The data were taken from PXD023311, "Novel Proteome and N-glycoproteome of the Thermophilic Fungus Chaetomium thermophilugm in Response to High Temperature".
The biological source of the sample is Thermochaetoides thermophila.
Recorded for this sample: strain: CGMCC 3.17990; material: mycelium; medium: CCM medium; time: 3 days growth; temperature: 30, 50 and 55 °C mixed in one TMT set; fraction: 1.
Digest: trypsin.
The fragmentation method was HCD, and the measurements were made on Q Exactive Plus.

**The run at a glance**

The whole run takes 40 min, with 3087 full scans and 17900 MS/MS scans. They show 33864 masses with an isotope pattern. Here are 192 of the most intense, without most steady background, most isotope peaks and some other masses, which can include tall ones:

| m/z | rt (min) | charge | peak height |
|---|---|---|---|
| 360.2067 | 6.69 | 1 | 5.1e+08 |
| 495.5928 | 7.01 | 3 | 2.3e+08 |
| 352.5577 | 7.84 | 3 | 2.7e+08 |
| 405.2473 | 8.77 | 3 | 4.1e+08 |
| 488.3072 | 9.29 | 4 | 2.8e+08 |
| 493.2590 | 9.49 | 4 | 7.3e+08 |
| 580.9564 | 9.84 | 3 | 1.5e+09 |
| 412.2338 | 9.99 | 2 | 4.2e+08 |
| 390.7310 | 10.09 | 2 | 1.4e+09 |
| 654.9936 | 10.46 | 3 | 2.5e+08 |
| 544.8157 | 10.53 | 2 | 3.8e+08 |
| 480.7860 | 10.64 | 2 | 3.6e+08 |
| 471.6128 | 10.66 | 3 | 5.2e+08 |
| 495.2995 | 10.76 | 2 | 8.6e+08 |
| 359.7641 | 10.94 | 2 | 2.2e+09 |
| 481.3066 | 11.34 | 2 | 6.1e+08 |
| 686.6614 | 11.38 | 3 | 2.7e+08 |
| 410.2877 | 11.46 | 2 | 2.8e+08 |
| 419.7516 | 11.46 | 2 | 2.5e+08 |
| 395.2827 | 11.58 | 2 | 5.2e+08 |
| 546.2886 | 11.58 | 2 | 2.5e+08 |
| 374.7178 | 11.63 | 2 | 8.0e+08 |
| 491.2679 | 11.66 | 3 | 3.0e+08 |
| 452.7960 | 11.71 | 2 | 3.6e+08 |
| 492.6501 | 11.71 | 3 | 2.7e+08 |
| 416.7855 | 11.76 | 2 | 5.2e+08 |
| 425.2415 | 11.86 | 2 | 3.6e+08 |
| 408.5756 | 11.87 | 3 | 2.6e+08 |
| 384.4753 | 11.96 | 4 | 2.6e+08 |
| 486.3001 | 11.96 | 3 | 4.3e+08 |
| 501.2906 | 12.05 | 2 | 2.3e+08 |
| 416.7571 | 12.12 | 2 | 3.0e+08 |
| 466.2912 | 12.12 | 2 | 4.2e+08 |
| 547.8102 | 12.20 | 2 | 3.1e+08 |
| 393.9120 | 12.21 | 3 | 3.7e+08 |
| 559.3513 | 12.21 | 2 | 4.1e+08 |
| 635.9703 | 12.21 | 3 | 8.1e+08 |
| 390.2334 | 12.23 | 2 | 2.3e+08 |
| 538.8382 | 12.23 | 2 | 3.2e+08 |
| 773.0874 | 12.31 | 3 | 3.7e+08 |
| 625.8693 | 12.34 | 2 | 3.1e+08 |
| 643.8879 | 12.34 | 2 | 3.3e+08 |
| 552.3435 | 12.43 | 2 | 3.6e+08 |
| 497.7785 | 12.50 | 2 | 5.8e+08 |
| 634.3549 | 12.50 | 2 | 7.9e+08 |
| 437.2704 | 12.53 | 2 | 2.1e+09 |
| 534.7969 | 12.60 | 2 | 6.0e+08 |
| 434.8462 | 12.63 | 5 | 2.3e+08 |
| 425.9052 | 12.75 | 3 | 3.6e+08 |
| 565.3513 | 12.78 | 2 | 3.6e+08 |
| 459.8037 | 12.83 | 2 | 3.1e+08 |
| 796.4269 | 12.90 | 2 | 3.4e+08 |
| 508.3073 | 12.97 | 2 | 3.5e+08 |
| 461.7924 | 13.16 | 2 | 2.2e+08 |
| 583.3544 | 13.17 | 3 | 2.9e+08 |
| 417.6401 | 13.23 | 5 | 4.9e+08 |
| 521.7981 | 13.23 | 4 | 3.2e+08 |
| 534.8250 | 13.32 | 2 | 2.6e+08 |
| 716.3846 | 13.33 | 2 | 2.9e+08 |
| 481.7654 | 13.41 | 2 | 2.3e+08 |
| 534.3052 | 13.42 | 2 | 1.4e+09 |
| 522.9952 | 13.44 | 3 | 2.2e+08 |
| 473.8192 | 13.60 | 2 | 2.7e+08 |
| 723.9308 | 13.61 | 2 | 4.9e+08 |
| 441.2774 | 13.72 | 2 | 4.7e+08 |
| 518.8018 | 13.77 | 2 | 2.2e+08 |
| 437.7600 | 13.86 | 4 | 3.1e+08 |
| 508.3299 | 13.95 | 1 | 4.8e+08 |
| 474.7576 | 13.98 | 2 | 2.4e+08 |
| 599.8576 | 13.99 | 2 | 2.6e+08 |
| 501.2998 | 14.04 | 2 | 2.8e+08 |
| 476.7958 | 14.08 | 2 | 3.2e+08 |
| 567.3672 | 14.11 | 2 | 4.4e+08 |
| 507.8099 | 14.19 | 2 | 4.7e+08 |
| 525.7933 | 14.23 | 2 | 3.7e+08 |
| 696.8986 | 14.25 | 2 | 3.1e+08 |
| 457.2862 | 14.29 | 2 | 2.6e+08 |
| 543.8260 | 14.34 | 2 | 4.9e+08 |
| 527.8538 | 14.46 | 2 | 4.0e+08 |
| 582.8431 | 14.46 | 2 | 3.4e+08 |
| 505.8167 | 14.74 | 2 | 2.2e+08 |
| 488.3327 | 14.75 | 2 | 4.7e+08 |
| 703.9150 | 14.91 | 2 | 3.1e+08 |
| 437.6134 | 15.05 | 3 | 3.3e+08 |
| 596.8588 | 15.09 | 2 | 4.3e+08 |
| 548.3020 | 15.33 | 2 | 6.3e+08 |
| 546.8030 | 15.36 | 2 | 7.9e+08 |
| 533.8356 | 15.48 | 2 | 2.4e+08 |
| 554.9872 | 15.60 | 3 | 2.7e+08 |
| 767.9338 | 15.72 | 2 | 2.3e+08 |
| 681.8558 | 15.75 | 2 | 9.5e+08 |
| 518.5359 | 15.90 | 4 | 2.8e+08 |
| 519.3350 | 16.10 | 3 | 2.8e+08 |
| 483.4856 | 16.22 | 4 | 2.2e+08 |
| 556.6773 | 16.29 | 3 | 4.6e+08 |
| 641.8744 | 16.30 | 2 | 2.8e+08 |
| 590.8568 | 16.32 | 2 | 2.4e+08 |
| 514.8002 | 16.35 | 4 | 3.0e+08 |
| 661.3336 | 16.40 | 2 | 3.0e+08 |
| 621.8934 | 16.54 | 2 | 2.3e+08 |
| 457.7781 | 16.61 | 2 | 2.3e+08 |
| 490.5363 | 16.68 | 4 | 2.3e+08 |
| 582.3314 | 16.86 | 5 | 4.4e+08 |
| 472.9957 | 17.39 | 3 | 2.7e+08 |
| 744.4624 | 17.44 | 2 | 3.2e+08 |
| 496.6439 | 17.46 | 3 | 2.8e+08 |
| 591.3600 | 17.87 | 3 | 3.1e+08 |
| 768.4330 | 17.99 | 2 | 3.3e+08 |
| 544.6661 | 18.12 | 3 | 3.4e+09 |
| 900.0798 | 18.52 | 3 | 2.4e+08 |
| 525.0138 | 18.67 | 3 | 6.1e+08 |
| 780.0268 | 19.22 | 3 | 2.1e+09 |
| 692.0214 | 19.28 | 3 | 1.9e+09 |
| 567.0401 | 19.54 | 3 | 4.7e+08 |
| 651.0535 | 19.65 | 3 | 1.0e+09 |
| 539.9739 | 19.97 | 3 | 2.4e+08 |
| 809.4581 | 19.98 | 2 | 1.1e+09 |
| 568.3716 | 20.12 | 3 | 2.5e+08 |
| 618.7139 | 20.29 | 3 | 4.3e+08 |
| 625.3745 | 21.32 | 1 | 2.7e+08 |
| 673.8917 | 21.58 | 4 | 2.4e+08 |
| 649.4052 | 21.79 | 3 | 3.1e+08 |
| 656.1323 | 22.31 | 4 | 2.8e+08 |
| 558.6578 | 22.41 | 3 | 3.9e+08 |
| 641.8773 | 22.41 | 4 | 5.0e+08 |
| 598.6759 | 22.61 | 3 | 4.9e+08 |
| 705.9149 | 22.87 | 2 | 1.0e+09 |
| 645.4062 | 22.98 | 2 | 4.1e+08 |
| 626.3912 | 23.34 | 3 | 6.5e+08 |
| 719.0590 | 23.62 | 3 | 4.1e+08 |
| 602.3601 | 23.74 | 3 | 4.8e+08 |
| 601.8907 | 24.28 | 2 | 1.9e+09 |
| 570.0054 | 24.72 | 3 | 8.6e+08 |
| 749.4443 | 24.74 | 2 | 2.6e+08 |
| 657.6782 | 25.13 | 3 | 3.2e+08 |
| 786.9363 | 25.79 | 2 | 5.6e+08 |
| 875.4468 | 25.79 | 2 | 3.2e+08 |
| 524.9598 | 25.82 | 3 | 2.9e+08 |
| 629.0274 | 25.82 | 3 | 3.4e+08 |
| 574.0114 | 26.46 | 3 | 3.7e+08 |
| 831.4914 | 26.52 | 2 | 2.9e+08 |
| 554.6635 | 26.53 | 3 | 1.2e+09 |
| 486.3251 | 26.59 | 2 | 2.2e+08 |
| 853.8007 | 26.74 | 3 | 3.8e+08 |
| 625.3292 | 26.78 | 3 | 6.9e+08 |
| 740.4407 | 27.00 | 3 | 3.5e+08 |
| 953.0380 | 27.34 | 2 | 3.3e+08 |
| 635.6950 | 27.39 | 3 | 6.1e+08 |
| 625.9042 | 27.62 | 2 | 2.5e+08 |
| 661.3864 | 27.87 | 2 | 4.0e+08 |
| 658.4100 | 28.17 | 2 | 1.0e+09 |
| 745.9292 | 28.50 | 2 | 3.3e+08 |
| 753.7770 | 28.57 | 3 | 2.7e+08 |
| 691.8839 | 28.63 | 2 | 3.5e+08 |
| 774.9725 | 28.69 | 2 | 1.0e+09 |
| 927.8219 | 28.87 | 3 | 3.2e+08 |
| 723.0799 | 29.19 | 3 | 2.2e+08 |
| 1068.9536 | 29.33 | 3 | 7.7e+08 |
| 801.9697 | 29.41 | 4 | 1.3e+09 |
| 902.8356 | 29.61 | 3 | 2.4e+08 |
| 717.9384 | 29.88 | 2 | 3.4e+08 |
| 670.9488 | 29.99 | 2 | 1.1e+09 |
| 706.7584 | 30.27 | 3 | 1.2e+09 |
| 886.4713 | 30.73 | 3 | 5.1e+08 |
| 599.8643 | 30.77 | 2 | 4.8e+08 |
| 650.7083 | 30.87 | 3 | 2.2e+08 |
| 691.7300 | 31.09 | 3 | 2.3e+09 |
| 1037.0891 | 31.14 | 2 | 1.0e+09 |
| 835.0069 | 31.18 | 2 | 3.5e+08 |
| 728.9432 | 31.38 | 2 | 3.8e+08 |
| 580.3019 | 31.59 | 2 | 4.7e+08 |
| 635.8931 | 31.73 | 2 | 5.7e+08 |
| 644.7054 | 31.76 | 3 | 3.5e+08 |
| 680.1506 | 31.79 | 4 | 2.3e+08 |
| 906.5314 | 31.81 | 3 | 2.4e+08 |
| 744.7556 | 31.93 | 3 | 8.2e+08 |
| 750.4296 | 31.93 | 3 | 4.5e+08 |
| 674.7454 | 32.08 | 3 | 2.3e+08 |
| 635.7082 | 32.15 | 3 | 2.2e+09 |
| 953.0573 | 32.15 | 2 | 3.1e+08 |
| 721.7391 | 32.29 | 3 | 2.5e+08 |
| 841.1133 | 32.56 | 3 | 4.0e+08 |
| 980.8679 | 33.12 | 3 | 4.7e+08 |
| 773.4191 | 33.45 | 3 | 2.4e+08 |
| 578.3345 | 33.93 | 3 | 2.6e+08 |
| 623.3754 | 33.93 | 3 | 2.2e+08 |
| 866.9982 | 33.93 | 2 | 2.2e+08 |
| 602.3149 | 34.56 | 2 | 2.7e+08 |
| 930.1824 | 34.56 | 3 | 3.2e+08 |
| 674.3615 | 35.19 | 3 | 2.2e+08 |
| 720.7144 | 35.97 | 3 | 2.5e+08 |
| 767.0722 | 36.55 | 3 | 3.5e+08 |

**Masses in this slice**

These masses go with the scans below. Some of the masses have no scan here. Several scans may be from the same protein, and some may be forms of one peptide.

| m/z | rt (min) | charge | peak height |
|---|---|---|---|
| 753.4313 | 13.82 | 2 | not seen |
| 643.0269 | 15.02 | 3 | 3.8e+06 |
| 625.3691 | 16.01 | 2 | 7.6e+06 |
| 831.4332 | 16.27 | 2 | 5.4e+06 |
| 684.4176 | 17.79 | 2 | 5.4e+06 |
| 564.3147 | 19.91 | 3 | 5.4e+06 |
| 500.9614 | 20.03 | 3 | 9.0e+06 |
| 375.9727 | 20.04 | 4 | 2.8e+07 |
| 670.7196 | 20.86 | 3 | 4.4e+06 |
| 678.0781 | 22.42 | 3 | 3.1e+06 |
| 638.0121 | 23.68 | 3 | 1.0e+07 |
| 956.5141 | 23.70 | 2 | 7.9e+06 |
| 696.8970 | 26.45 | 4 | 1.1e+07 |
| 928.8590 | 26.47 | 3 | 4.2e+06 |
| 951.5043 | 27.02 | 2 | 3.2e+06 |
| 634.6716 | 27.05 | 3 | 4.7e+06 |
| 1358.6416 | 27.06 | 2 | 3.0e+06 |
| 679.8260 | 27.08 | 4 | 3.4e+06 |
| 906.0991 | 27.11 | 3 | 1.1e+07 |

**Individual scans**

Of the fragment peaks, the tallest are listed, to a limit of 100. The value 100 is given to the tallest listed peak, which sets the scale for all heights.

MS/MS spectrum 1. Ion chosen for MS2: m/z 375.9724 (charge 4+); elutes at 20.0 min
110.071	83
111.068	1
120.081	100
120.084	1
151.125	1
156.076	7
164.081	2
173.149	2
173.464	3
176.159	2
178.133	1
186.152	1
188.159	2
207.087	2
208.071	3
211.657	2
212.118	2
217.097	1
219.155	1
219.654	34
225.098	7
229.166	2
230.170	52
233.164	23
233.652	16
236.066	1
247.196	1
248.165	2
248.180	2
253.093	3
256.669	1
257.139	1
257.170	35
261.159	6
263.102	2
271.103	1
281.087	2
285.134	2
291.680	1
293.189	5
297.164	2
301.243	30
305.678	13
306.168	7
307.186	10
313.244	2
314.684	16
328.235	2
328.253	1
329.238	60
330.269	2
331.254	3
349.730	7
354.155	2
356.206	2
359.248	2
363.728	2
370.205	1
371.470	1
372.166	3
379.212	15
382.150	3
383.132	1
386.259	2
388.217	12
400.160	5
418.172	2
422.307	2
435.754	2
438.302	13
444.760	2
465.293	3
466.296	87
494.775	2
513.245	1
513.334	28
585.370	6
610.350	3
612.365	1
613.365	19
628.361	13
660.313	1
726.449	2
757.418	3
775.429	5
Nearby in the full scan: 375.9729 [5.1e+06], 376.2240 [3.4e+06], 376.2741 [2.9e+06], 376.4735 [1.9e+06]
Suggested sequence: [+229.1629]-VHFIFN[+0.9840]HK[+229.1629]
Probability correct: 99%
Ion assignments: Imm-H = 110.071, Imm-F = 120.081, internal N[+0.9840]H-CO = 225.098, tag ion = 230.170, internal FI-CO = 233.164, b2^2 = 233.652, internal N[+0.9840]H = 253.093, internal HF-CO = 257.139, y2^2 = 257.170, internal FI = 261.159, internal FN[+0.9840] = 263.102, internal HF = 285.134, a1 = 301.243, y3-NH3^2 = 306.168, b3^2 = 307.186, y3^2 = 314.684, b1 = 329.238, y1-NH3 = 359.248, b4^2 = 363.728, parent-H2O^4 = 371.470, y4^2 = 388.217, internal FN[+0.9840]H = 400.160, a2 = 438.302, y5^2 = 444.760, b2 = 466.296, b6^2 = 494.775, internal IFN[+0.9840]H = 513.245, y2 = 513.334, a3 = 585.370, y3-H2O = 610.350, b3 = 613.365, y3 = 628.361, b4 = 726.449, y4-H2O = 757.418, y4 = 775.429

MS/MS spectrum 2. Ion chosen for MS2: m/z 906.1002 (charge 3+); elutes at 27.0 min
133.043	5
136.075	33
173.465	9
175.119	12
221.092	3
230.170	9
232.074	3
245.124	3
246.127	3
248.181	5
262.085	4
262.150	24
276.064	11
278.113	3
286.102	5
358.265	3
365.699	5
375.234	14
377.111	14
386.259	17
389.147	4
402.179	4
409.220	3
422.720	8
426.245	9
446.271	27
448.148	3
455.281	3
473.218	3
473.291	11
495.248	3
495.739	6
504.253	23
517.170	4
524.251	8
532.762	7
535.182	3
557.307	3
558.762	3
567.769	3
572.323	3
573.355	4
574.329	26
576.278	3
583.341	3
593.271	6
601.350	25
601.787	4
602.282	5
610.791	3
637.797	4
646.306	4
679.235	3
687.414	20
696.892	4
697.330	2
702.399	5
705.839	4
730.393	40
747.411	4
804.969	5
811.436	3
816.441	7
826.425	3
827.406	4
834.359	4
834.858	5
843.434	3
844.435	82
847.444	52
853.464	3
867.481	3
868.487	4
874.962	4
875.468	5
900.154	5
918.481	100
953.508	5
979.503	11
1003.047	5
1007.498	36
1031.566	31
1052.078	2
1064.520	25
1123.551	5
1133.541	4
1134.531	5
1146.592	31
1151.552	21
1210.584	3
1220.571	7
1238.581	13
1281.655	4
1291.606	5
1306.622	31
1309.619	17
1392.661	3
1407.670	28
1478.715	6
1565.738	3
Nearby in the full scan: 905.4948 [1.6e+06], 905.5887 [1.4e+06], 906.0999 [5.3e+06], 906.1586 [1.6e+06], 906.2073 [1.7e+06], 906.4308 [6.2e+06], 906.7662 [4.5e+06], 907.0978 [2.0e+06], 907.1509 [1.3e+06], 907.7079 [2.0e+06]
Suggested sequence: [+229.1629]-GVSQENYGSSATC[+57.0215]DIAC[+57.0215]LQALSR
Probability correct: 99%
Ion assignments: Imm-C(cam) = 133.043, Imm-Y = 136.075, y1 = 175.119, internal YG = 221.092, tag ion = 230.170, internal AC[+57.0215] = 232.074, y2-NH3 = 245.124, internal TC[+57.0215] = 262.085, y2 = 262.150, internal C[+57.0215]D = 276.064, internal NY = 278.113, a2 = 358.265, y3 = 375.234, internal TC[+57.0215]D = 377.111, b2 = 386.259, internal C[+57.0215]DI = 389.147, internal C[+57.0215]LQ = 402.179, y4 = 446.271, internal ATC[+57.0215]D = 448.148, b3-H2O = 455.281, internal AC[+57.0215]LQ = 473.218, b3 = 473.291, y5-NH3 = 557.307, a4 = 573.355, y5 = 574.329, b4-H2O = 583.341, b4 = 601.350, y6 = 687.414, a5 = 702.399, b5 = 730.393, a6 = 816.441, b6-H2O = 826.425, b6-NH3 = 827.406, b6 = 844.435, y7 = 847.444, y8 = 918.481, a7 = 979.503, b7 = 1007.498, y9 = 1031.566, b8 = 1064.520, a9 = 1123.551, b9-H2O = 1133.541, b9-NH3 = 1134.531, y10 = 1146.592, b9 = 1151.552, a10 = 1210.584, b10-H2O = 1220.571, b10 = 1238.581, b11-H2O = 1291.606, y11 = 1306.622, b11 = 1309.619, b12-H2O = 1392.661, y12 = 1407.670, y13 = 1478.715, y14 = 1565.738

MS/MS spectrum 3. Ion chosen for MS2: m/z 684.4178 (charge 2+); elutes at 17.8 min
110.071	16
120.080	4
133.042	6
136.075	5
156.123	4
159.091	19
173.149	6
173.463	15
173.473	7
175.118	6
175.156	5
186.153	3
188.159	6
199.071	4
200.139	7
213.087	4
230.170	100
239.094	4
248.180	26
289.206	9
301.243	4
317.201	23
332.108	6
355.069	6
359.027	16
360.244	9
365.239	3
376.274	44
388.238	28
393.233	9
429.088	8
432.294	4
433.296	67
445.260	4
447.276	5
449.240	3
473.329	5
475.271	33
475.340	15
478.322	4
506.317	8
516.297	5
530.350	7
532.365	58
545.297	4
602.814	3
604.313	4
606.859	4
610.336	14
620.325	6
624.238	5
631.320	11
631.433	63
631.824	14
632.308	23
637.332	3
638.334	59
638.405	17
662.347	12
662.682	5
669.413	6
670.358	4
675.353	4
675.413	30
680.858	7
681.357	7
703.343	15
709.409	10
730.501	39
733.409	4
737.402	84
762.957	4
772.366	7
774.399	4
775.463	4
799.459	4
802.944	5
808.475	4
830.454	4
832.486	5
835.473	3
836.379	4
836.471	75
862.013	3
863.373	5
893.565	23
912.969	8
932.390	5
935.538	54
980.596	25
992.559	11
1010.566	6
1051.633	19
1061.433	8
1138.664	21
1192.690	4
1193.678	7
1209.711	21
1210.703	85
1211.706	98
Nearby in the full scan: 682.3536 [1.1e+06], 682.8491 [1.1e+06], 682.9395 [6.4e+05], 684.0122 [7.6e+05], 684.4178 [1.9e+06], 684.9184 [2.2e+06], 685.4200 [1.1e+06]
Suggested sequence: [+229.1629]-SASYVVVGK[+229.1629]
Probability correct: 99%
Ion assignments: Imm-Y = 136.075, tag ion = 230.170, a1 = 289.206, b1 = 317.201, a2 = 360.244, y1 = 376.274, b2 = 388.238, y2 = 433.296, a3 = 447.276, internal SYVV = 449.240, b3 = 475.271, y3 = 532.365, a4 = 610.336, b4-H2O = 620.325, y4 = 631.433, b4 = 638.334, parent-H2O^2 = 675.413, a5 = 709.409, y5 = 730.501, b5 = 737.402, a6 = 808.475, b6 = 836.471, y6 = 893.565, b7 = 935.538, y7 = 980.596, b8 = 992.559, y8 = 1051.633

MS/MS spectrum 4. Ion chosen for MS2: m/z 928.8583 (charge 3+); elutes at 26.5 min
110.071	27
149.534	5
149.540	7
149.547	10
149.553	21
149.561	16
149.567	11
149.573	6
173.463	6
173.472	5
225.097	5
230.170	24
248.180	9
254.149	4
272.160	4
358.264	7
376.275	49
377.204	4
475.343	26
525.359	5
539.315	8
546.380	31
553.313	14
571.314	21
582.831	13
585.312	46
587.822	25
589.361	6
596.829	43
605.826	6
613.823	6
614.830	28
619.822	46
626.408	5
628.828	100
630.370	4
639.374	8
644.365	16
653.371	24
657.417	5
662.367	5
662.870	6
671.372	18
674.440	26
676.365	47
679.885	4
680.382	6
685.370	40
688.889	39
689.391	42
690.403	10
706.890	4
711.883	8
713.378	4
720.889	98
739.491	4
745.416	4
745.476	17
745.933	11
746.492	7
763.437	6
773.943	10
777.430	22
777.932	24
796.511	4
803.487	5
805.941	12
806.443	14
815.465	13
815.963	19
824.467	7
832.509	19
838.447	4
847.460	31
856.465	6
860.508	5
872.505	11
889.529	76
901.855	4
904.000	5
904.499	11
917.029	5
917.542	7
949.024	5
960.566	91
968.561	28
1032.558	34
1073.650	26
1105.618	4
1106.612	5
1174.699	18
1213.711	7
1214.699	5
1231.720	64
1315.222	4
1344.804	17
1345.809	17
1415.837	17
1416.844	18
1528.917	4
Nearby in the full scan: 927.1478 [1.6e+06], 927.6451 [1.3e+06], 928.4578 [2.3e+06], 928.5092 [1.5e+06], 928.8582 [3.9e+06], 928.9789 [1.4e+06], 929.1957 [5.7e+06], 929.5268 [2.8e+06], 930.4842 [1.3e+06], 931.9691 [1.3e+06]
Suggested sequence: [+229.1629]-M[+15.9949]VLTLGGDHSIAIGTIAGSAQAVK[+229.1629]
Probability correct: 99%
Ion assignments: Imm-H = 110.071, internal HS = 225.097, tag ion = 230.170, internal TLG-H2O = 254.149, internal TLG = 272.160, y1-H2O = 358.264, y1 = 376.275, b1 = 377.204, y2 = 475.343, b3-CH4SO = 525.359, y3 = 546.380, b9^2 = 585.312, b3 = 589.361, b10-H2O^2 = 619.822, b4-CH4SO = 626.408, b10^2 = 628.828, y4-NH3 = 657.417, y4 = 674.440, b11-H2O^2 = 676.365, b11^2 = 685.370, b4 = 690.403, b12-H2O^2 = 711.883, b12^2 = 720.889, b5-CH4SO = 739.491, y5 = 745.476, b13^2 = 777.430, b13^2 iso1 = 777.932, b6-CH4SO = 796.511, b5 = 803.487, b14^2 = 805.941, b14^2 iso1 = 806.443, y6 = 832.509, b15-H2O^2 = 847.460, b15^2 = 856.465, b6 = 860.508, y7-NH3 = 872.505, y7 = 889.529, b16-H2O^2 = 904.000, b16-H2O^2 iso1 = 904.499, y8 = 960.566, b8-CH4SO = 968.561, b8 = 1032.558, y9 = 1073.650, b9-CH4SO = 1105.618, y10 = 1174.699, y11-H2O = 1213.711, y11-NH3 = 1214.699, y11 = 1231.720, y12 = 1344.804, y12 iso1 = 1345.809, y13 = 1415.837, y13 iso1 = 1416.844, y14 = 1528.917

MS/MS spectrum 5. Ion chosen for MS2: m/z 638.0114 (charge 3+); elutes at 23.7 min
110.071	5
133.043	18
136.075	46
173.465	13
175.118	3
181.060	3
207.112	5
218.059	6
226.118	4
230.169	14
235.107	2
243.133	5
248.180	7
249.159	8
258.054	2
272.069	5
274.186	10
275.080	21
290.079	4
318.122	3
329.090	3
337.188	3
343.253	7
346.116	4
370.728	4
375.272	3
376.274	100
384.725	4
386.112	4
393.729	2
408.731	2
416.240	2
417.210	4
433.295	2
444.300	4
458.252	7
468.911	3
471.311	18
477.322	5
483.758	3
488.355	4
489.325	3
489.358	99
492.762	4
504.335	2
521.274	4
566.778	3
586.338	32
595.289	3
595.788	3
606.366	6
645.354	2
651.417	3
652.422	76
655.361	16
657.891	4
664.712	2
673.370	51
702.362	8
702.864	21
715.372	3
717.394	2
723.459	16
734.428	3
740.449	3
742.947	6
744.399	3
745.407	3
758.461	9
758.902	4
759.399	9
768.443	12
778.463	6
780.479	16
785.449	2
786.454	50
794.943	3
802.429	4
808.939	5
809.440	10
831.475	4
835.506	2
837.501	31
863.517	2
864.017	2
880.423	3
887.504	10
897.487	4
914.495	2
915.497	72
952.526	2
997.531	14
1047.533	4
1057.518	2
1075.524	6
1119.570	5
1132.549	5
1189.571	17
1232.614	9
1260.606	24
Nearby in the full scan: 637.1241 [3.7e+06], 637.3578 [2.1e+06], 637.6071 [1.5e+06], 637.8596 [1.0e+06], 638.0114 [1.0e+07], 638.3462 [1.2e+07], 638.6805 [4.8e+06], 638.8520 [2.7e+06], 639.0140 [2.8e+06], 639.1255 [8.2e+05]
Suggested sequence: [+229.1629]-LQN[+0.9840]SLEC[+57.0215]GGAYLK[+229.1629]
Probability correct: 99%
Ion assignments: Imm-C(cam) = 133.043, Imm-Y = 136.075, internal AY-CO = 207.112, internal C[+57.0215]G = 218.059, tag ion = 230.169, internal AY = 235.107, internal LE = 243.133, internal EC[+57.0215]-H2O = 272.069, internal C[+57.0215]GG = 275.080, internal EC[+57.0215] = 290.079, b1 = 343.253, internal C[+57.0215]GGA = 346.116, y1 = 376.274, b2 = 471.311, y2 = 489.358, b3 = 586.338, y3 = 652.422, b4-H2O = 655.361, b4 = 673.370, y4 = 723.459, a5 = 758.461, b5-H2O = 768.443, y5 = 780.479, b5 = 786.454, y6 = 837.501, a6 = 887.504, b6-H2O = 897.487, b6 = 915.497, y7 = 997.531, a7 = 1047.533, b7-H2O = 1057.518, b7 = 1075.524, b8 = 1132.549, b9 = 1189.571, a10 = 1232.614, b10 = 1260.606

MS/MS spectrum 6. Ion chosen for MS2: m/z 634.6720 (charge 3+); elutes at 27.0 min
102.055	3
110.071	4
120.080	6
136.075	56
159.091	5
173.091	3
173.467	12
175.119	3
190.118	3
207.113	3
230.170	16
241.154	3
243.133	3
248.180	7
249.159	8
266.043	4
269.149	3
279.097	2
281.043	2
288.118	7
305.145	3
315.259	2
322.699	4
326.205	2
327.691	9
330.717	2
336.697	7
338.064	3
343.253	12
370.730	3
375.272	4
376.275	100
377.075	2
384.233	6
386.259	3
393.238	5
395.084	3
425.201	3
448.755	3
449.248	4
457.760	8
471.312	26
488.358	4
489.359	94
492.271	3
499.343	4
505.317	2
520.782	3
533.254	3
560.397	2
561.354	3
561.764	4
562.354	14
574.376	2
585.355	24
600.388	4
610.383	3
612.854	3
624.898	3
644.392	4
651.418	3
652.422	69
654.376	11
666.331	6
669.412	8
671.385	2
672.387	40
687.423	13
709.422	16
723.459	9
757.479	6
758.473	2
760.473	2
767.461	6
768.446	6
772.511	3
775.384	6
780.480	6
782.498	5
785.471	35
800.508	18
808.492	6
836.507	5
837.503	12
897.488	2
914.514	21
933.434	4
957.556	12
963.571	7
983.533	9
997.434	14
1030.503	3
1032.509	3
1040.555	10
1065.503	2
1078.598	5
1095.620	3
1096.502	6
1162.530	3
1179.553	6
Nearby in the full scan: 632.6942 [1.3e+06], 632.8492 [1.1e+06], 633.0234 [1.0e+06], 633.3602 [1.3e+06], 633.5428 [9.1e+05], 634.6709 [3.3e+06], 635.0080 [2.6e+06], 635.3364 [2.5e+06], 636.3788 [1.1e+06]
Against scan 5, this peptide measures about 10.02 Da lighter. Recurring here: that scan's b1, b2, y1, y2, y3, y4, y5 and y6. Shifted by that mass: that scan's b7 to 1065.503, b9 to 1179.553.
Suggested sequence: [+229.1629]-LQNSLEC[+47.9847]GGAYLK[+229.1629]
Probability correct: 90%
Ion assignments: Imm-E = 102.055, Imm-Y = 136.075, tag ion = 230.170, internal LE = 243.133, internal C[+47.9847]GG = 266.043, internal EC[+47.9847] = 281.043, a1 = 315.259, internal EC[+47.9847]G = 338.064, b1 = 343.253, y1 = 376.275, internal EC[+47.9847]GG = 395.084, b2 = 471.312, y2 = 489.359, b3 = 585.355, a4 = 644.392, y3 = 652.422, b4-H2O = 654.376, b4 = 672.387, y4 = 723.459, a5 = 757.479, b5-H2O = 767.461, b5-NH3 = 768.446, y5 = 780.480, b5 = 785.471, y6 = 837.503, b6-NH3 = 897.488, b6 = 914.514, b7 = 1065.503, b9-NH3 = 1162.530, b9 = 1179.553

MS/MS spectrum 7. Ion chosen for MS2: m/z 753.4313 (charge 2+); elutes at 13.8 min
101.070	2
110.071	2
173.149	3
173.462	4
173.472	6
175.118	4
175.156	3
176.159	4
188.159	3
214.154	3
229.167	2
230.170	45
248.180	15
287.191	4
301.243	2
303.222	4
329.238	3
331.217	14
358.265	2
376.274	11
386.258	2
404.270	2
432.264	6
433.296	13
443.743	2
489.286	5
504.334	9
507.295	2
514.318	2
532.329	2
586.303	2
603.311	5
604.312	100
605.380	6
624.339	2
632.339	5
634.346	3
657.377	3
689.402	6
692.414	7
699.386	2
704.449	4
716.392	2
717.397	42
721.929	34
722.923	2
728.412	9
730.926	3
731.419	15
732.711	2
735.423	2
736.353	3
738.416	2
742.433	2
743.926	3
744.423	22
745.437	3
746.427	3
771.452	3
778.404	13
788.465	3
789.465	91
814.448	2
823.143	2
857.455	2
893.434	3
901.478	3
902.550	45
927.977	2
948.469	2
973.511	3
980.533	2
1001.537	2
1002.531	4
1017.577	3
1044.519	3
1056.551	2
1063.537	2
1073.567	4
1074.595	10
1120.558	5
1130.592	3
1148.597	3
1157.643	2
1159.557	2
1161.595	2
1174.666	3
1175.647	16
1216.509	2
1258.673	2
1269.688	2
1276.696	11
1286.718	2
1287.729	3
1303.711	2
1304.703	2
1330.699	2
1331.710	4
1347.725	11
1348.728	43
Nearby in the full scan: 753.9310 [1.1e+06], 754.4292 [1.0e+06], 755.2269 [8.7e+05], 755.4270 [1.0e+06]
Suggested sequence: [+229.1629]-TTGDIPSTAGK[+229.1629]
Probability correct: 99%
Ion assignments: tag ion = 230.170, a1 = 303.222, b1 = 331.217, y1-H2O = 358.265, y1 = 376.274, a2 = 404.270, b2 = 432.264, y2 = 433.296, b3 = 489.286, y3 = 504.334, b4-H2O = 586.303, b4 = 604.312, y4 = 605.380, a5 = 689.402, y5 = 692.414, b5-H2O = 699.386, b5 = 717.397, parent-H2O^2 = 744.423, y6-H2O = 771.452, y6 = 789.465, b6 = 814.448, b7 = 901.478, y7 = 902.550, b8 = 1002.531, y8 = 1017.577, b9 = 1073.567, y9 = 1074.595, b10 = 1130.592, y10-H2O = 1157.643, y10 = 1175.647

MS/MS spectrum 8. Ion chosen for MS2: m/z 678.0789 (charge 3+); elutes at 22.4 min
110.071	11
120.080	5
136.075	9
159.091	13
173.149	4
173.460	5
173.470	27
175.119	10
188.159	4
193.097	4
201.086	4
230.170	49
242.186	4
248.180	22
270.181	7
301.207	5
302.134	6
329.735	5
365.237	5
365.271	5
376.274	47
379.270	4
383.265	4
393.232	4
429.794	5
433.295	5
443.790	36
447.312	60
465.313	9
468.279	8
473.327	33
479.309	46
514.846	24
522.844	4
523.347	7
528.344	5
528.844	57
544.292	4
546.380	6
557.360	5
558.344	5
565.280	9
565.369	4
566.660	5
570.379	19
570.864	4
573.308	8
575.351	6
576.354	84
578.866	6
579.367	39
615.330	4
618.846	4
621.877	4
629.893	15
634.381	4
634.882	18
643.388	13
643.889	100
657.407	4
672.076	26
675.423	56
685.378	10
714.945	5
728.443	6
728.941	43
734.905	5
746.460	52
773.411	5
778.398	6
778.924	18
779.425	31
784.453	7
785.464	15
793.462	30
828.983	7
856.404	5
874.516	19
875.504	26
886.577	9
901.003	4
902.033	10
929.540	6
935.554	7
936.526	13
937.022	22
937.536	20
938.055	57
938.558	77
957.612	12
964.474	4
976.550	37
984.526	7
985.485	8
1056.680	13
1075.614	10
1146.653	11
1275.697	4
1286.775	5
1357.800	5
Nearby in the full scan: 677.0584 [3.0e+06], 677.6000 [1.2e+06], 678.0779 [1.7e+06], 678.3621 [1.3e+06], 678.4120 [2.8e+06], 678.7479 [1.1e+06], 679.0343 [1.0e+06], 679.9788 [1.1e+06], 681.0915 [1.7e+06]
Suggested sequence: [+229.1629]-AK[+229.1629]VEAVTEAVEAK[+229.1629]
Probability correct: 99%
Ion assignments: internal EA = 201.086, tag ion = 230.170, b1 = 301.207, internal TEA = 302.134, b2^2 = 329.735, y1 = 376.274, b3^2 = 379.270, b4^2 = 443.790, y2 = 447.312, b5^2 = 479.309, b6^2 = 528.844, y3-H2O = 558.344, y3 = 576.354, b7^2 = 579.367, b8-H2O^2 = 634.882, b8^2 = 643.889, y4-H2O = 657.407, parent-H2O^3 = 672.076, y4 = 675.423, y5-H2O = 728.443, b10^2 = 728.941, y5 = 746.460, b11-H2O^2 = 784.453, b11^2 = 793.462, b12^2 = 828.983, y6 = 875.504, b4 = 886.577, b5 = 957.612, y7 = 976.550, b6 = 1056.680, y8 = 1075.614, y9 = 1146.653, y10 = 1275.697, b8 = 1286.775, b9 = 1357.800

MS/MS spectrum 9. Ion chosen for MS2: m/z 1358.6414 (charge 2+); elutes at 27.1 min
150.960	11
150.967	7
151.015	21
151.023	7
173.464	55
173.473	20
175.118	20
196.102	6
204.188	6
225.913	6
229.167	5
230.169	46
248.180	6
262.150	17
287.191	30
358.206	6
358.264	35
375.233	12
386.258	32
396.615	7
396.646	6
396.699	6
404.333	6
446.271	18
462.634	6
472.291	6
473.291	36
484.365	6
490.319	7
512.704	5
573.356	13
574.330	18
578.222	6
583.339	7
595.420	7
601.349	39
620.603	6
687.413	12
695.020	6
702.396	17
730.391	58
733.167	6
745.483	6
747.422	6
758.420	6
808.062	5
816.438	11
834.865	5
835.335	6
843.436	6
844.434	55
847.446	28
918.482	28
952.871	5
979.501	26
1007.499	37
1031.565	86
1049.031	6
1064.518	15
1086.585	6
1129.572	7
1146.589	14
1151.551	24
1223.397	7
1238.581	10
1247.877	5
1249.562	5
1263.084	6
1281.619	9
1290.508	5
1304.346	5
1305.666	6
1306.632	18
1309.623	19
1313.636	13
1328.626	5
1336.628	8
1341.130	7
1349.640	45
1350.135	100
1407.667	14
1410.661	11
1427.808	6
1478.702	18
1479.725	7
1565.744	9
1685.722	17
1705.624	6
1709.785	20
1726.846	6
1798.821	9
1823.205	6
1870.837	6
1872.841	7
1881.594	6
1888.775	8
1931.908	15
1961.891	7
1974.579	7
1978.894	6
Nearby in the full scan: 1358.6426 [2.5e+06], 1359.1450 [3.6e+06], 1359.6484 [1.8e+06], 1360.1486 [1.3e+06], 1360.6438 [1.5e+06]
Same neutral mass as scan 2, at another charge and at about the same time. Recurring here: scan 2's y7, y8, y9, y10, y11, y12, y13 and y14.
Suggested sequence: [+229.1629]-GVSQENYGSSATC[+57.0215]DIAC[+57.0215]LQALSR
Probability correct: 99%
Ion assignments: y1 = 175.118, tag ion = 230.169, y2 = 262.150, b1 = 287.191, y3-NH3 = 358.206, a2 = 358.264, y3 = 375.233, b2 = 386.258, y4 = 446.271, b3 = 473.291, a4 = 573.356, y5 = 574.330, b4-H2O = 583.339, b4 = 601.349, y6 = 687.413, a5 = 702.396, b5 = 730.391, a6 = 816.438, b6 = 844.434, y7 = 847.446, y8 = 918.482, a7 = 979.501, b7 = 1007.499, y9 = 1031.565, b8 = 1064.518, y10-NH3 = 1129.572, y10 = 1146.589, b9 = 1151.551, b10 = 1238.581, a11 = 1281.619, y11 = 1306.632, b11 = 1309.623, parent-H2O^2 = 1349.640, parent-NH3^2 = 1350.135, y12 = 1407.667, b12 = 1410.661, y13 = 1478.702, y14 = 1565.744, b14 = 1685.722, y16 = 1709.785, b15 = 1798.821, y17 = 1872.841

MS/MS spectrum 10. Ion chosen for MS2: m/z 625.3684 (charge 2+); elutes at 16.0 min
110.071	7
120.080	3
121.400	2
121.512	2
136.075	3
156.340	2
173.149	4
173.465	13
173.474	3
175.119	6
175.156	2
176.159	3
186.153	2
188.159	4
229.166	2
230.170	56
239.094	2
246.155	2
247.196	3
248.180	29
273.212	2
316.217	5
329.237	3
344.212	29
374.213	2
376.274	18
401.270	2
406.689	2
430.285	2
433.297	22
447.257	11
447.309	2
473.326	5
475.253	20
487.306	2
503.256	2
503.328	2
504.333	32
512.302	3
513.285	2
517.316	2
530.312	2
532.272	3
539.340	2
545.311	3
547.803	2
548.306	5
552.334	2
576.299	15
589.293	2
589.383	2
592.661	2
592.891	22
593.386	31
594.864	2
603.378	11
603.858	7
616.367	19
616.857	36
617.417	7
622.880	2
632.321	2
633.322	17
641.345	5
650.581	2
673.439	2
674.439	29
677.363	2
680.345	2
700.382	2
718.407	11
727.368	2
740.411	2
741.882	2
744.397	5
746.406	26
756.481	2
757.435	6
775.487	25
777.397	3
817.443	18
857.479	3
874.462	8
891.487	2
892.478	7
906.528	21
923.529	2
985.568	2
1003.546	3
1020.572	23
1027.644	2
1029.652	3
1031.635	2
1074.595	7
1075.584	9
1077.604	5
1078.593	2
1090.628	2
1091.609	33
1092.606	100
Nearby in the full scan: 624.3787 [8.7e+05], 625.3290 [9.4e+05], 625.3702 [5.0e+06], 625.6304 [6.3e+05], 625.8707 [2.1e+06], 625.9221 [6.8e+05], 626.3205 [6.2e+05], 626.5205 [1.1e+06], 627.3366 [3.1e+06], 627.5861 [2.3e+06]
Suggested sequence: [+229.1629]-NMTGIAGK[+229.1629]
Probability correct: 99%
Ion assignments: tag ion = 230.170, a1 = 316.217, b1 = 344.212, y1 = 376.274, y2 = 433.297, a2 = 447.257, b2 = 475.253, y3-NH3 = 487.306, y3 = 504.333, a3 = 548.306, b3 = 576.299, parent-H2O^2 = 616.367, parent-NH3^2 = 616.857, y4 = 617.417, b4 = 633.322, y5 = 674.439, a5 = 718.407, b5 = 746.406, y6 = 775.487, b6 = 817.443, b7 = 874.462, y7 = 906.528

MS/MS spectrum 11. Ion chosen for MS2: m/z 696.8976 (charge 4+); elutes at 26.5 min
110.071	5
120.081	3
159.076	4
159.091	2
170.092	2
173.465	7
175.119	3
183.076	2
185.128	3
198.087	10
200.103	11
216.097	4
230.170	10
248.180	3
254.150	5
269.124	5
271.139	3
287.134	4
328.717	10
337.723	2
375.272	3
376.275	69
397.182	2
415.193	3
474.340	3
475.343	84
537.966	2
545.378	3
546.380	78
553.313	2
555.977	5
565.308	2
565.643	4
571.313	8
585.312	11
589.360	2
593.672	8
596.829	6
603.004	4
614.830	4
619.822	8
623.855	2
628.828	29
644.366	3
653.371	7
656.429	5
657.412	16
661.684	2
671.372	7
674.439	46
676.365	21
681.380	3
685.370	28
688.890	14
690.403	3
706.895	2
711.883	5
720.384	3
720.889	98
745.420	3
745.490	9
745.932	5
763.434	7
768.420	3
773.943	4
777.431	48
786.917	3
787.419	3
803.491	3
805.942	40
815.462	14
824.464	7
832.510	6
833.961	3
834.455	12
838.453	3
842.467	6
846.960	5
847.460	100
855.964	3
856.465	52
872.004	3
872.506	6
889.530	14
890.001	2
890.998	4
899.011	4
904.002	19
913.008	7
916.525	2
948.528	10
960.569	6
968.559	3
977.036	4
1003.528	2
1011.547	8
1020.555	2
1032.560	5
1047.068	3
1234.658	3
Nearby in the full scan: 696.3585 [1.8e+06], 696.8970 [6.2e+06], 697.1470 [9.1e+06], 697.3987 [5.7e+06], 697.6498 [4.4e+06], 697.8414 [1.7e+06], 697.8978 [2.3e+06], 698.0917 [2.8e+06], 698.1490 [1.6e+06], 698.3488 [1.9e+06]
Same neutral mass as scan 4, at another charge and at about the same time. The peaks in common include scan 4's b15^2, y1, y2, y3, y4, y6, y7 and y8.
Suggested sequence: [+229.1629]-M[+15.9949]VLTLGGDHSIAIGTIAGSAQAVK[+229.1629]
Probability correct: 99%
Ion assignments: Imm-H = 110.071, internal GT = 159.076, internal IA = 185.128, internal AGS-H2O = 198.087, internal AQ = 200.103, internal AGS = 216.097, tag ion = 230.170, internal SAQ-H2O = 269.124, internal AQA = 271.139, internal SAQ = 287.134, y4^2 = 337.723, y1 = 376.275, y2 = 475.343, y3 = 546.380, b9^2 = 585.312, b3 = 589.360, b10-H2O^2 = 619.822, b10^2 = 628.828, y4-H2O = 656.429, y4-NH3 = 657.412, y4 = 674.439, b11-H2O^2 = 676.365, b11^2 = 685.370, b4 = 690.403, b12-H2O^2 = 711.883, b12^2 = 720.889, b13-H2O^2 = 768.420, b13^2 = 777.431, b5 = 803.491, b14^2 = 805.942, y6 = 832.510, b15-H2O^2 = 847.460, b15^2 = 856.465, y7-NH3 = 872.506, y7 = 889.530, b16-H2O^2 = 904.002, b16^2 = 913.008, b17^2 = 948.528, y8 = 960.569, b8-CH4SO = 968.559, b18^2 = 977.036, b19-H2O^2 = 1011.547, b19^2 = 1020.555, b8 = 1032.560, b20-H2O^2 = 1047.068

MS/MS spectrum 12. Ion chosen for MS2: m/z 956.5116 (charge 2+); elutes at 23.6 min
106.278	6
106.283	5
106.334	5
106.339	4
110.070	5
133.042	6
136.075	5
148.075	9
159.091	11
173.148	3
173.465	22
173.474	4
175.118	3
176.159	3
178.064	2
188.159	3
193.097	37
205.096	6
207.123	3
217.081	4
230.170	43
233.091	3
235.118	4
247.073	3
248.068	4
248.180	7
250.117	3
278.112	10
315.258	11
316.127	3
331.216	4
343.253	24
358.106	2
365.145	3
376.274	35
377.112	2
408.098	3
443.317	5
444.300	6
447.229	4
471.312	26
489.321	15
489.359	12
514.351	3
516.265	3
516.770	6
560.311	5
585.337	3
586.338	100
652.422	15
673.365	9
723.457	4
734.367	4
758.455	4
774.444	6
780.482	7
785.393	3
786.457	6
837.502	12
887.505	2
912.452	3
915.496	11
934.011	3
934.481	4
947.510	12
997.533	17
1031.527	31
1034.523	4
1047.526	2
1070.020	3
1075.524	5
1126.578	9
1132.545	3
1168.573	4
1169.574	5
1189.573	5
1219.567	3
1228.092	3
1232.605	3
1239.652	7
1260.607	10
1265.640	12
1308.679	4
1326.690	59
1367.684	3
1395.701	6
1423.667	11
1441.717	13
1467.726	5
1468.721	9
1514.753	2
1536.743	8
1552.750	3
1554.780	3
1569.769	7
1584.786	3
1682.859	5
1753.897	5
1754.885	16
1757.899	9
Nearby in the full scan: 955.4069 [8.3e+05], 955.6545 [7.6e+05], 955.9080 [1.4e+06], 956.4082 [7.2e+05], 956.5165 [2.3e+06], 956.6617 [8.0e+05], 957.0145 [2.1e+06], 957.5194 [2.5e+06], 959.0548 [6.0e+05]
The same neutral mass as scan 5, at another charge and at about the same time. Shared peaks include scan 5's b10, y1, y2, y3, y4, y5, y6 and y7.
Suggested sequence: [+229.1629]-LQN[+0.9840]SLEC[+57.0215]GGAYLK[+229.1629]
Probability correct: 99%
Ion assignments: Imm-C(cam) = 133.042, Imm-Y = 136.075, tag ion = 230.170, a1 = 315.258, b1 = 343.253, y1 = 376.274, a2 = 443.317, b2 = 471.312, y2 = 489.359, b3 = 586.338, y3 = 652.422, b4 = 673.365, y4 = 723.457, a5 = 758.455, y5 = 780.482, y12^2 = 785.393, b5 = 786.457, y6 = 837.502, a6 = 887.505, b6 = 915.496, parent-H2O^2 = 947.510, y7 = 997.533, a7 = 1047.526, b7 = 1075.524, y8 = 1126.578, b8 = 1132.545, b9 = 1189.573, a10 = 1232.605, y9 = 1239.652, b10 = 1260.607, y10-H2O = 1308.679, y10 = 1326.690, b11 = 1423.667, y11 = 1441.717, b12 = 1536.743, y12-NH3 = 1552.750, y12 = 1569.769

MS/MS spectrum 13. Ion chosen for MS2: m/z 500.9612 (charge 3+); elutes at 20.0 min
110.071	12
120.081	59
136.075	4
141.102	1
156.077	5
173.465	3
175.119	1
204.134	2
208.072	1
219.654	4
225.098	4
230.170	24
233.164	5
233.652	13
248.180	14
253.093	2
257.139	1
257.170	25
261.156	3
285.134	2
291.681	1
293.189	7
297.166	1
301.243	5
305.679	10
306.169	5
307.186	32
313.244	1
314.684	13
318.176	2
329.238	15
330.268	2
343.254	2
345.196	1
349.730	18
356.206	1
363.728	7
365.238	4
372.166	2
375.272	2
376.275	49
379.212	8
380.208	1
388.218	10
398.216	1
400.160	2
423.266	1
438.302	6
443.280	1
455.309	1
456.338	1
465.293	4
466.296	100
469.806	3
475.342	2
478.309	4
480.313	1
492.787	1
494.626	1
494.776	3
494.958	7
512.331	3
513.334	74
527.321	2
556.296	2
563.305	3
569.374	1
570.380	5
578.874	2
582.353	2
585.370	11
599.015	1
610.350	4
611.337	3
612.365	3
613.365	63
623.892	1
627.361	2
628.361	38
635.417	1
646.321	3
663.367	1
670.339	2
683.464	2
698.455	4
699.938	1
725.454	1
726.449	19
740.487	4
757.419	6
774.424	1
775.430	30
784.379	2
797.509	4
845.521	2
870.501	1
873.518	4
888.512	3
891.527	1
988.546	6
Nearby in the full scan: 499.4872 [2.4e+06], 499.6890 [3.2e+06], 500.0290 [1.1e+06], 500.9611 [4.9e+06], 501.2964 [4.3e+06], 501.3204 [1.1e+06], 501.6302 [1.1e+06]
The same neutral mass as scan 1, in a different charge state and at about the same time. Shared peaks include that scan's b4^2, b6^2, y2, y2^2, y3, y3^2, y4 and y4^2.
Suggested sequence: [+229.1629]-VHFIFN[+0.9840]HK[+229.1629]
Probability correct: 99%
Ion assignments: Imm-H = 110.071, Imm-F = 120.081, internal N[+0.9840]H-CO = 225.098, tag ion = 230.170, b2^2 = 233.652, internal N[+0.9840]H = 253.093, internal HF-CO = 257.139, y2^2 = 257.170, internal HF = 285.134, a1 = 301.243, y3-NH3^2 = 306.169, b3^2 = 307.186, y3^2 = 314.684, b1 = 329.238, b4^2 = 363.728, y1 = 376.275, y4^2 = 388.218, internal HFI = 398.216, internal FN[+0.9840]H = 400.160, a2 = 438.302, b2 = 466.296, b6^2 = 494.776, parent-H2O^3 = 494.958, y2 = 513.334, b7^2 = 563.305, a3 = 585.370, y3-H2O = 610.350, y3-NH3 = 611.337, b3 = 613.365, y3 = 628.361, a4 = 698.455, b4 = 726.449, y4-H2O = 757.419, y4 = 775.430, a5 = 845.521, b5 = 873.518, y5 = 888.512, b6 = 988.546

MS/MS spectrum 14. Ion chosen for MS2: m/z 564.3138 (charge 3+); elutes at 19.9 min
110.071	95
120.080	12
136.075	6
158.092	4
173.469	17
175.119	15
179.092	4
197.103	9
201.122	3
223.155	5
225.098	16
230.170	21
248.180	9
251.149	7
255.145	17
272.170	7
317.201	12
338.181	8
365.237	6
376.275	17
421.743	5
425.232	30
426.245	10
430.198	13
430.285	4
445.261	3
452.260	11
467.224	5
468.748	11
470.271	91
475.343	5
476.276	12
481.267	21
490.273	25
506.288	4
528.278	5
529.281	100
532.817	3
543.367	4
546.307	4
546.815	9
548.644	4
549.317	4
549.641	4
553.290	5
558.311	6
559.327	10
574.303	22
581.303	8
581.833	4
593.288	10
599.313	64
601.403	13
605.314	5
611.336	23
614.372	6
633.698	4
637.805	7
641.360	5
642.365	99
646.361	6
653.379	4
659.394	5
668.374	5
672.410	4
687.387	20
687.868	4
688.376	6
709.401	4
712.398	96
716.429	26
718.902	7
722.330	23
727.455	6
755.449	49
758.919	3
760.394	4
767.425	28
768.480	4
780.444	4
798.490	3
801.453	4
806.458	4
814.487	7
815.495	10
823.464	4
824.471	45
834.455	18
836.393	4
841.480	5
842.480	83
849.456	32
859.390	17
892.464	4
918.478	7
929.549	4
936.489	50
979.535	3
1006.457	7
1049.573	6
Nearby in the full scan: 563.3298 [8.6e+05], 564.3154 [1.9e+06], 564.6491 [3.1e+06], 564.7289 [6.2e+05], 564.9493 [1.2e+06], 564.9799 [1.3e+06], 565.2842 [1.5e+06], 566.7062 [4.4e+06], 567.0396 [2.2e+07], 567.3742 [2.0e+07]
Suggested sequence: [+229.1629]-SPDIISHLEPTPR
Probability correct: 99%
Ion assignments: Imm-H = 110.071, y1-NH3 = 158.092, y1 = 175.119, internal SH-CO = 197.103, internal IS = 201.122, internal HL-CO = 223.155, internal SH = 225.098, tag ion = 230.170, internal HL = 251.149, y2-NH3 = 255.145, y2 = 272.170, b1 = 317.201, internal ISH = 338.181, y7^2 = 425.232, y4-H2O = 452.260, internal SHLE = 467.224, y8^2 = 468.748, y4 = 470.271, b7-H2O^2 = 481.267, b7^2 = 490.273, b3 = 529.281, b8^2 = 546.815, parent-H2O^3 = 558.311, y5-H2O = 581.303, y10^2 = 581.833, y5 = 599.313, b9^2 = 611.336, a4 = 614.372, b4 = 642.365, y12^2 = 687.868, y12^2 iso1 = 688.376, y6 = 712.398, a5 = 727.455, b5 = 755.449, b12^2 = 758.919, a6 = 814.487, b6-H2O = 824.471, b6 = 842.480, y7 = 849.456, y8-H2O = 918.478, y8 = 936.489, b7 = 979.535, y9 = 1049.573

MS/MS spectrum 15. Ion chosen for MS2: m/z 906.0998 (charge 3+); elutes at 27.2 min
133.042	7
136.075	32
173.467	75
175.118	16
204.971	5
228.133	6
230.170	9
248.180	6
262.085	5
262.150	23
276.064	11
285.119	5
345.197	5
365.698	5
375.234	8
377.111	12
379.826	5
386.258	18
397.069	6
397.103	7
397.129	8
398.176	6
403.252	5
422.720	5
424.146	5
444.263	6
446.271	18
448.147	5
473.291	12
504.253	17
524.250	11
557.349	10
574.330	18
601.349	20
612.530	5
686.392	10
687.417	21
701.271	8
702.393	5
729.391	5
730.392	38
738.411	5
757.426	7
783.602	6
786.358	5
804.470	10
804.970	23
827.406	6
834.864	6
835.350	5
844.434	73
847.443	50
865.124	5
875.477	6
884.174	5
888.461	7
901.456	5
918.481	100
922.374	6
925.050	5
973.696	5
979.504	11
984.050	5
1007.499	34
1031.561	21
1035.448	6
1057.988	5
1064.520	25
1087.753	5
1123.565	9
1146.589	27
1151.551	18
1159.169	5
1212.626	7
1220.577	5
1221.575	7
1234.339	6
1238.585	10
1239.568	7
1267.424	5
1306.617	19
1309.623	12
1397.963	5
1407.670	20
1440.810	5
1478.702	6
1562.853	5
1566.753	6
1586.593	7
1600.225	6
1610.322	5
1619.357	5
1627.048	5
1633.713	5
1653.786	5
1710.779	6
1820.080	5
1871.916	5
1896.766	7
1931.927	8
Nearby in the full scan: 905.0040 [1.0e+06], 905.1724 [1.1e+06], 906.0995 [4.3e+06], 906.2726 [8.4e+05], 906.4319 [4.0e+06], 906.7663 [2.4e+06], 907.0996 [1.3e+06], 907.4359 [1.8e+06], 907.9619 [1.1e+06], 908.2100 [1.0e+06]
The same precursor as scan 2 and at about the same time. Recurring here: that scan's y6, y7, y8, y9, y10, y11, y12 and y13.
Suggested sequence: [+229.1629]-GVSQENYGSSATC[+57.0215]DIAC[+57.0215]LQALSR
Probability correct: 99%
Ion assignments: Imm-C(cam) = 133.042, Imm-Y = 136.075, y1 = 175.118, tag ion = 230.170, internal TC[+57.0215] = 262.085, y2 = 262.150, internal C[+57.0215]D = 276.064, y3 = 375.234, internal TC[+57.0215]D = 377.111, b2 = 386.258, y4 = 446.271, internal ATC[+57.0215]D = 448.147, b3 = 473.291, y5 = 574.330, b4 = 601.349, y6 = 687.417, a5 = 702.393, b5 = 730.392, b6-NH3 = 827.406, b6 = 844.434, y7 = 847.443, y8-NH3 = 901.456, y8 = 918.481, a7 = 979.504, b7 = 1007.499, y9 = 1031.561, b8 = 1064.520, y10 = 1146.589, b9 = 1151.551, b10-H2O = 1220.577, b10-H2O iso1 = 1221.575, b10 = 1238.585, y11 = 1306.617, b11 = 1309.623, y12 = 1407.670, y13 = 1478.702

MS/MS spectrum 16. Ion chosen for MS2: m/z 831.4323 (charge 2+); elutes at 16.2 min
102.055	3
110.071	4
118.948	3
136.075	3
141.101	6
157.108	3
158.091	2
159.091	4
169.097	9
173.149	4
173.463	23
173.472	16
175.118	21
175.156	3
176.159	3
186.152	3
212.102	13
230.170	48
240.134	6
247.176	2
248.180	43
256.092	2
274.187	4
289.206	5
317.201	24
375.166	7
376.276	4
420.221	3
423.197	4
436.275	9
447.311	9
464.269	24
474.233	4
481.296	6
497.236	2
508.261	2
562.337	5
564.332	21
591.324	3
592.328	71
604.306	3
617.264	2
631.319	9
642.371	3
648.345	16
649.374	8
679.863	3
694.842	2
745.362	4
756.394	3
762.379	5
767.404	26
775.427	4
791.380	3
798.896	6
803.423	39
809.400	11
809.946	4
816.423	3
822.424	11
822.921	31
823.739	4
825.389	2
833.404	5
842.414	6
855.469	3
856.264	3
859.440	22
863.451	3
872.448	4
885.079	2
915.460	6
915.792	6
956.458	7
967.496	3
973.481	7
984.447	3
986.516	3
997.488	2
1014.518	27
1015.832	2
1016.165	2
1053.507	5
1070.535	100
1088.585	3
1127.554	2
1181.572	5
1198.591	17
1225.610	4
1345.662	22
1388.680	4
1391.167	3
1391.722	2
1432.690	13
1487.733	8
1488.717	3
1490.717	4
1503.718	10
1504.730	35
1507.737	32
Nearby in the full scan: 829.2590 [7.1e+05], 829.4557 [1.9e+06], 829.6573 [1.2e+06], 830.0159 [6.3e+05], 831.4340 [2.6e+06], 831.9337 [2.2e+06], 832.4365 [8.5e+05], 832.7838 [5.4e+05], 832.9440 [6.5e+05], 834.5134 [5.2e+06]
Suggested sequence: [+229.1629]-SFQPNPNPNYVR
Probability correct: 99%
Ion assignments: Imm-Y = 136.075, y1-H2O = 157.108, y1-NH3 = 158.091, y1 = 175.118, internal PN = 212.102, tag ion = 230.170, y2 = 274.187, a1 = 289.206, b1 = 317.201, internal PNY = 375.166, y3-NH3 = 420.221, internal PNPN = 423.197, a2 = 436.275, b2 = 464.269, internal PNYV = 474.233, a3 = 564.332, b3 = 592.328, y5-NH3 = 631.319, y5 = 648.345, y6-NH3 = 745.362, a5 = 775.427, b5 = 803.423, parent-H2O^2 = 822.424, parent-NH3^2 = 822.921, y7-NH3 = 842.414, y7 = 859.440, y8-NH3 = 956.458, y8 = 973.481, b7-NH3 = 997.488, b7 = 1014.518, y9-NH3 = 1053.507, y9 = 1070.535, y10-NH3 = 1181.572, y10 = 1198.591, b9 = 1225.610, y11 = 1345.662, b10 = 1388.680, b11 = 1487.733

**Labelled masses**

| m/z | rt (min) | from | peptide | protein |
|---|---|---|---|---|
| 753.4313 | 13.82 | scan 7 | [+229.1629]-TTGDIPSTAGK[+229.1629] | Uncharacterized protein (G0SDS5) |
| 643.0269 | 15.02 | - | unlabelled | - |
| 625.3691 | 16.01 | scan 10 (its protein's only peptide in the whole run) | [+229.1629]-NMTGIAGK[+229.1629] | Aspartokinase (G0SGW2) (rests on one peptide) |
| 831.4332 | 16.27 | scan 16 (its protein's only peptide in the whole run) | [+229.1629]-SFQPNPNPNYVR | Nuclear rim protein 1 (G0S3R9) (rests on one peptide) |
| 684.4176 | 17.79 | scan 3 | [+229.1629]-SASYVVVGK[+229.1629] | Uncharacterized protein (G0SDS5) |
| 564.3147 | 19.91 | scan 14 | [+229.1629]-SPDIISHLEPTPR | Uncharacterized protein (G0SDS5) |
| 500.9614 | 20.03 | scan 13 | [+229.1629]-VHFIFN[+0.9840]HK[+229.1629] | Calnexin-like protein (G0SBH4) |
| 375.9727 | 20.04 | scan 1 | [+229.1629]-VHFIFN[+0.9840]HK[+229.1629] | Calnexin-like protein (G0SBH4) |
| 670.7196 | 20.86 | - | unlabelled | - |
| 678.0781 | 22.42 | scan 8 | [+229.1629]-AK[+229.1629]VEAVTEAVEAK[+229.1629] | Uncharacterized protein (G0SDS5) |
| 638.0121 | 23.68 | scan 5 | [+229.1629]-LQN[+0.9840]SLEC[+57.0215]GGAYLK[+229.1629] | Calnexin-like protein (G0SBH4) |
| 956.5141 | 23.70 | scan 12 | [+229.1629]-LQN[+0.9840]SLEC[+57.0215]GGAYLK[+229.1629] | Calnexin-like protein (G0SBH4) |
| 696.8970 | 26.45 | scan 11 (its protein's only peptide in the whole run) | [+229.1629]-M[+15.9949]VLTLGGDHSIAIGTIAGSAQAVK[+229.1629] | Arginase (G0SB67) (rests on one peptide) |
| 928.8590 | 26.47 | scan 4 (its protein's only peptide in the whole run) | [+229.1629]-M[+15.9949]VLTLGGDHSIAIGTIAGSAQAVK[+229.1629] | Arginase (G0SB67) (rests on one peptide) |
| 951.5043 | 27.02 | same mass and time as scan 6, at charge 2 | [+229.1629]-LQNSLEC[+47.9847]GGAYLK[+229.1629] | Calnexin-like protein (G0SBH4) |
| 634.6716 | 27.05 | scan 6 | [+229.1629]-LQNSLEC[+47.9847]GGAYLK[+229.1629] | Calnexin-like protein (G0SBH4) |
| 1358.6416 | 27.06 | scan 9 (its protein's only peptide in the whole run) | [+229.1629]-GVSQENYGSSATC[+57.0215]DIAC[+57.0215]LQALSR | Chorismate mutase (G0S6D4) (rests on one peptide) |
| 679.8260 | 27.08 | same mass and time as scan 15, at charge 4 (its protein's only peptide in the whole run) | [+229.1629]-GVSQENYGSSATC[+57.0215]DIAC[+57.0215]LQALSR | Chorismate mutase (G0S6D4) (rests on one peptide) |
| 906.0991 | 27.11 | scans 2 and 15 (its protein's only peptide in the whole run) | [+229.1629]-GVSQENYGSSATC[+57.0215]DIAC[+57.0215]LQALSR | Chorismate mutase (G0S6D4) (rests on one peptide) |

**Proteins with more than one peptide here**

- Scans 1, 5, 6, 12 and 13: 2 peptides of Calnexin-like protein (CTHT_0053590, G0SBH4, Chaetomium thermophilum). These scans cover residues 147-159 and 193-200 of its 575 residues.
- Scans 3, 7, 8 and 14: 4 peptides of Uncharacterized protein (CTHT_0052820, G0SDS5, Chaetomium thermophilum). These scans cover residues 84-105, 3839-3851 and 6678-6688 of its 6883 residues.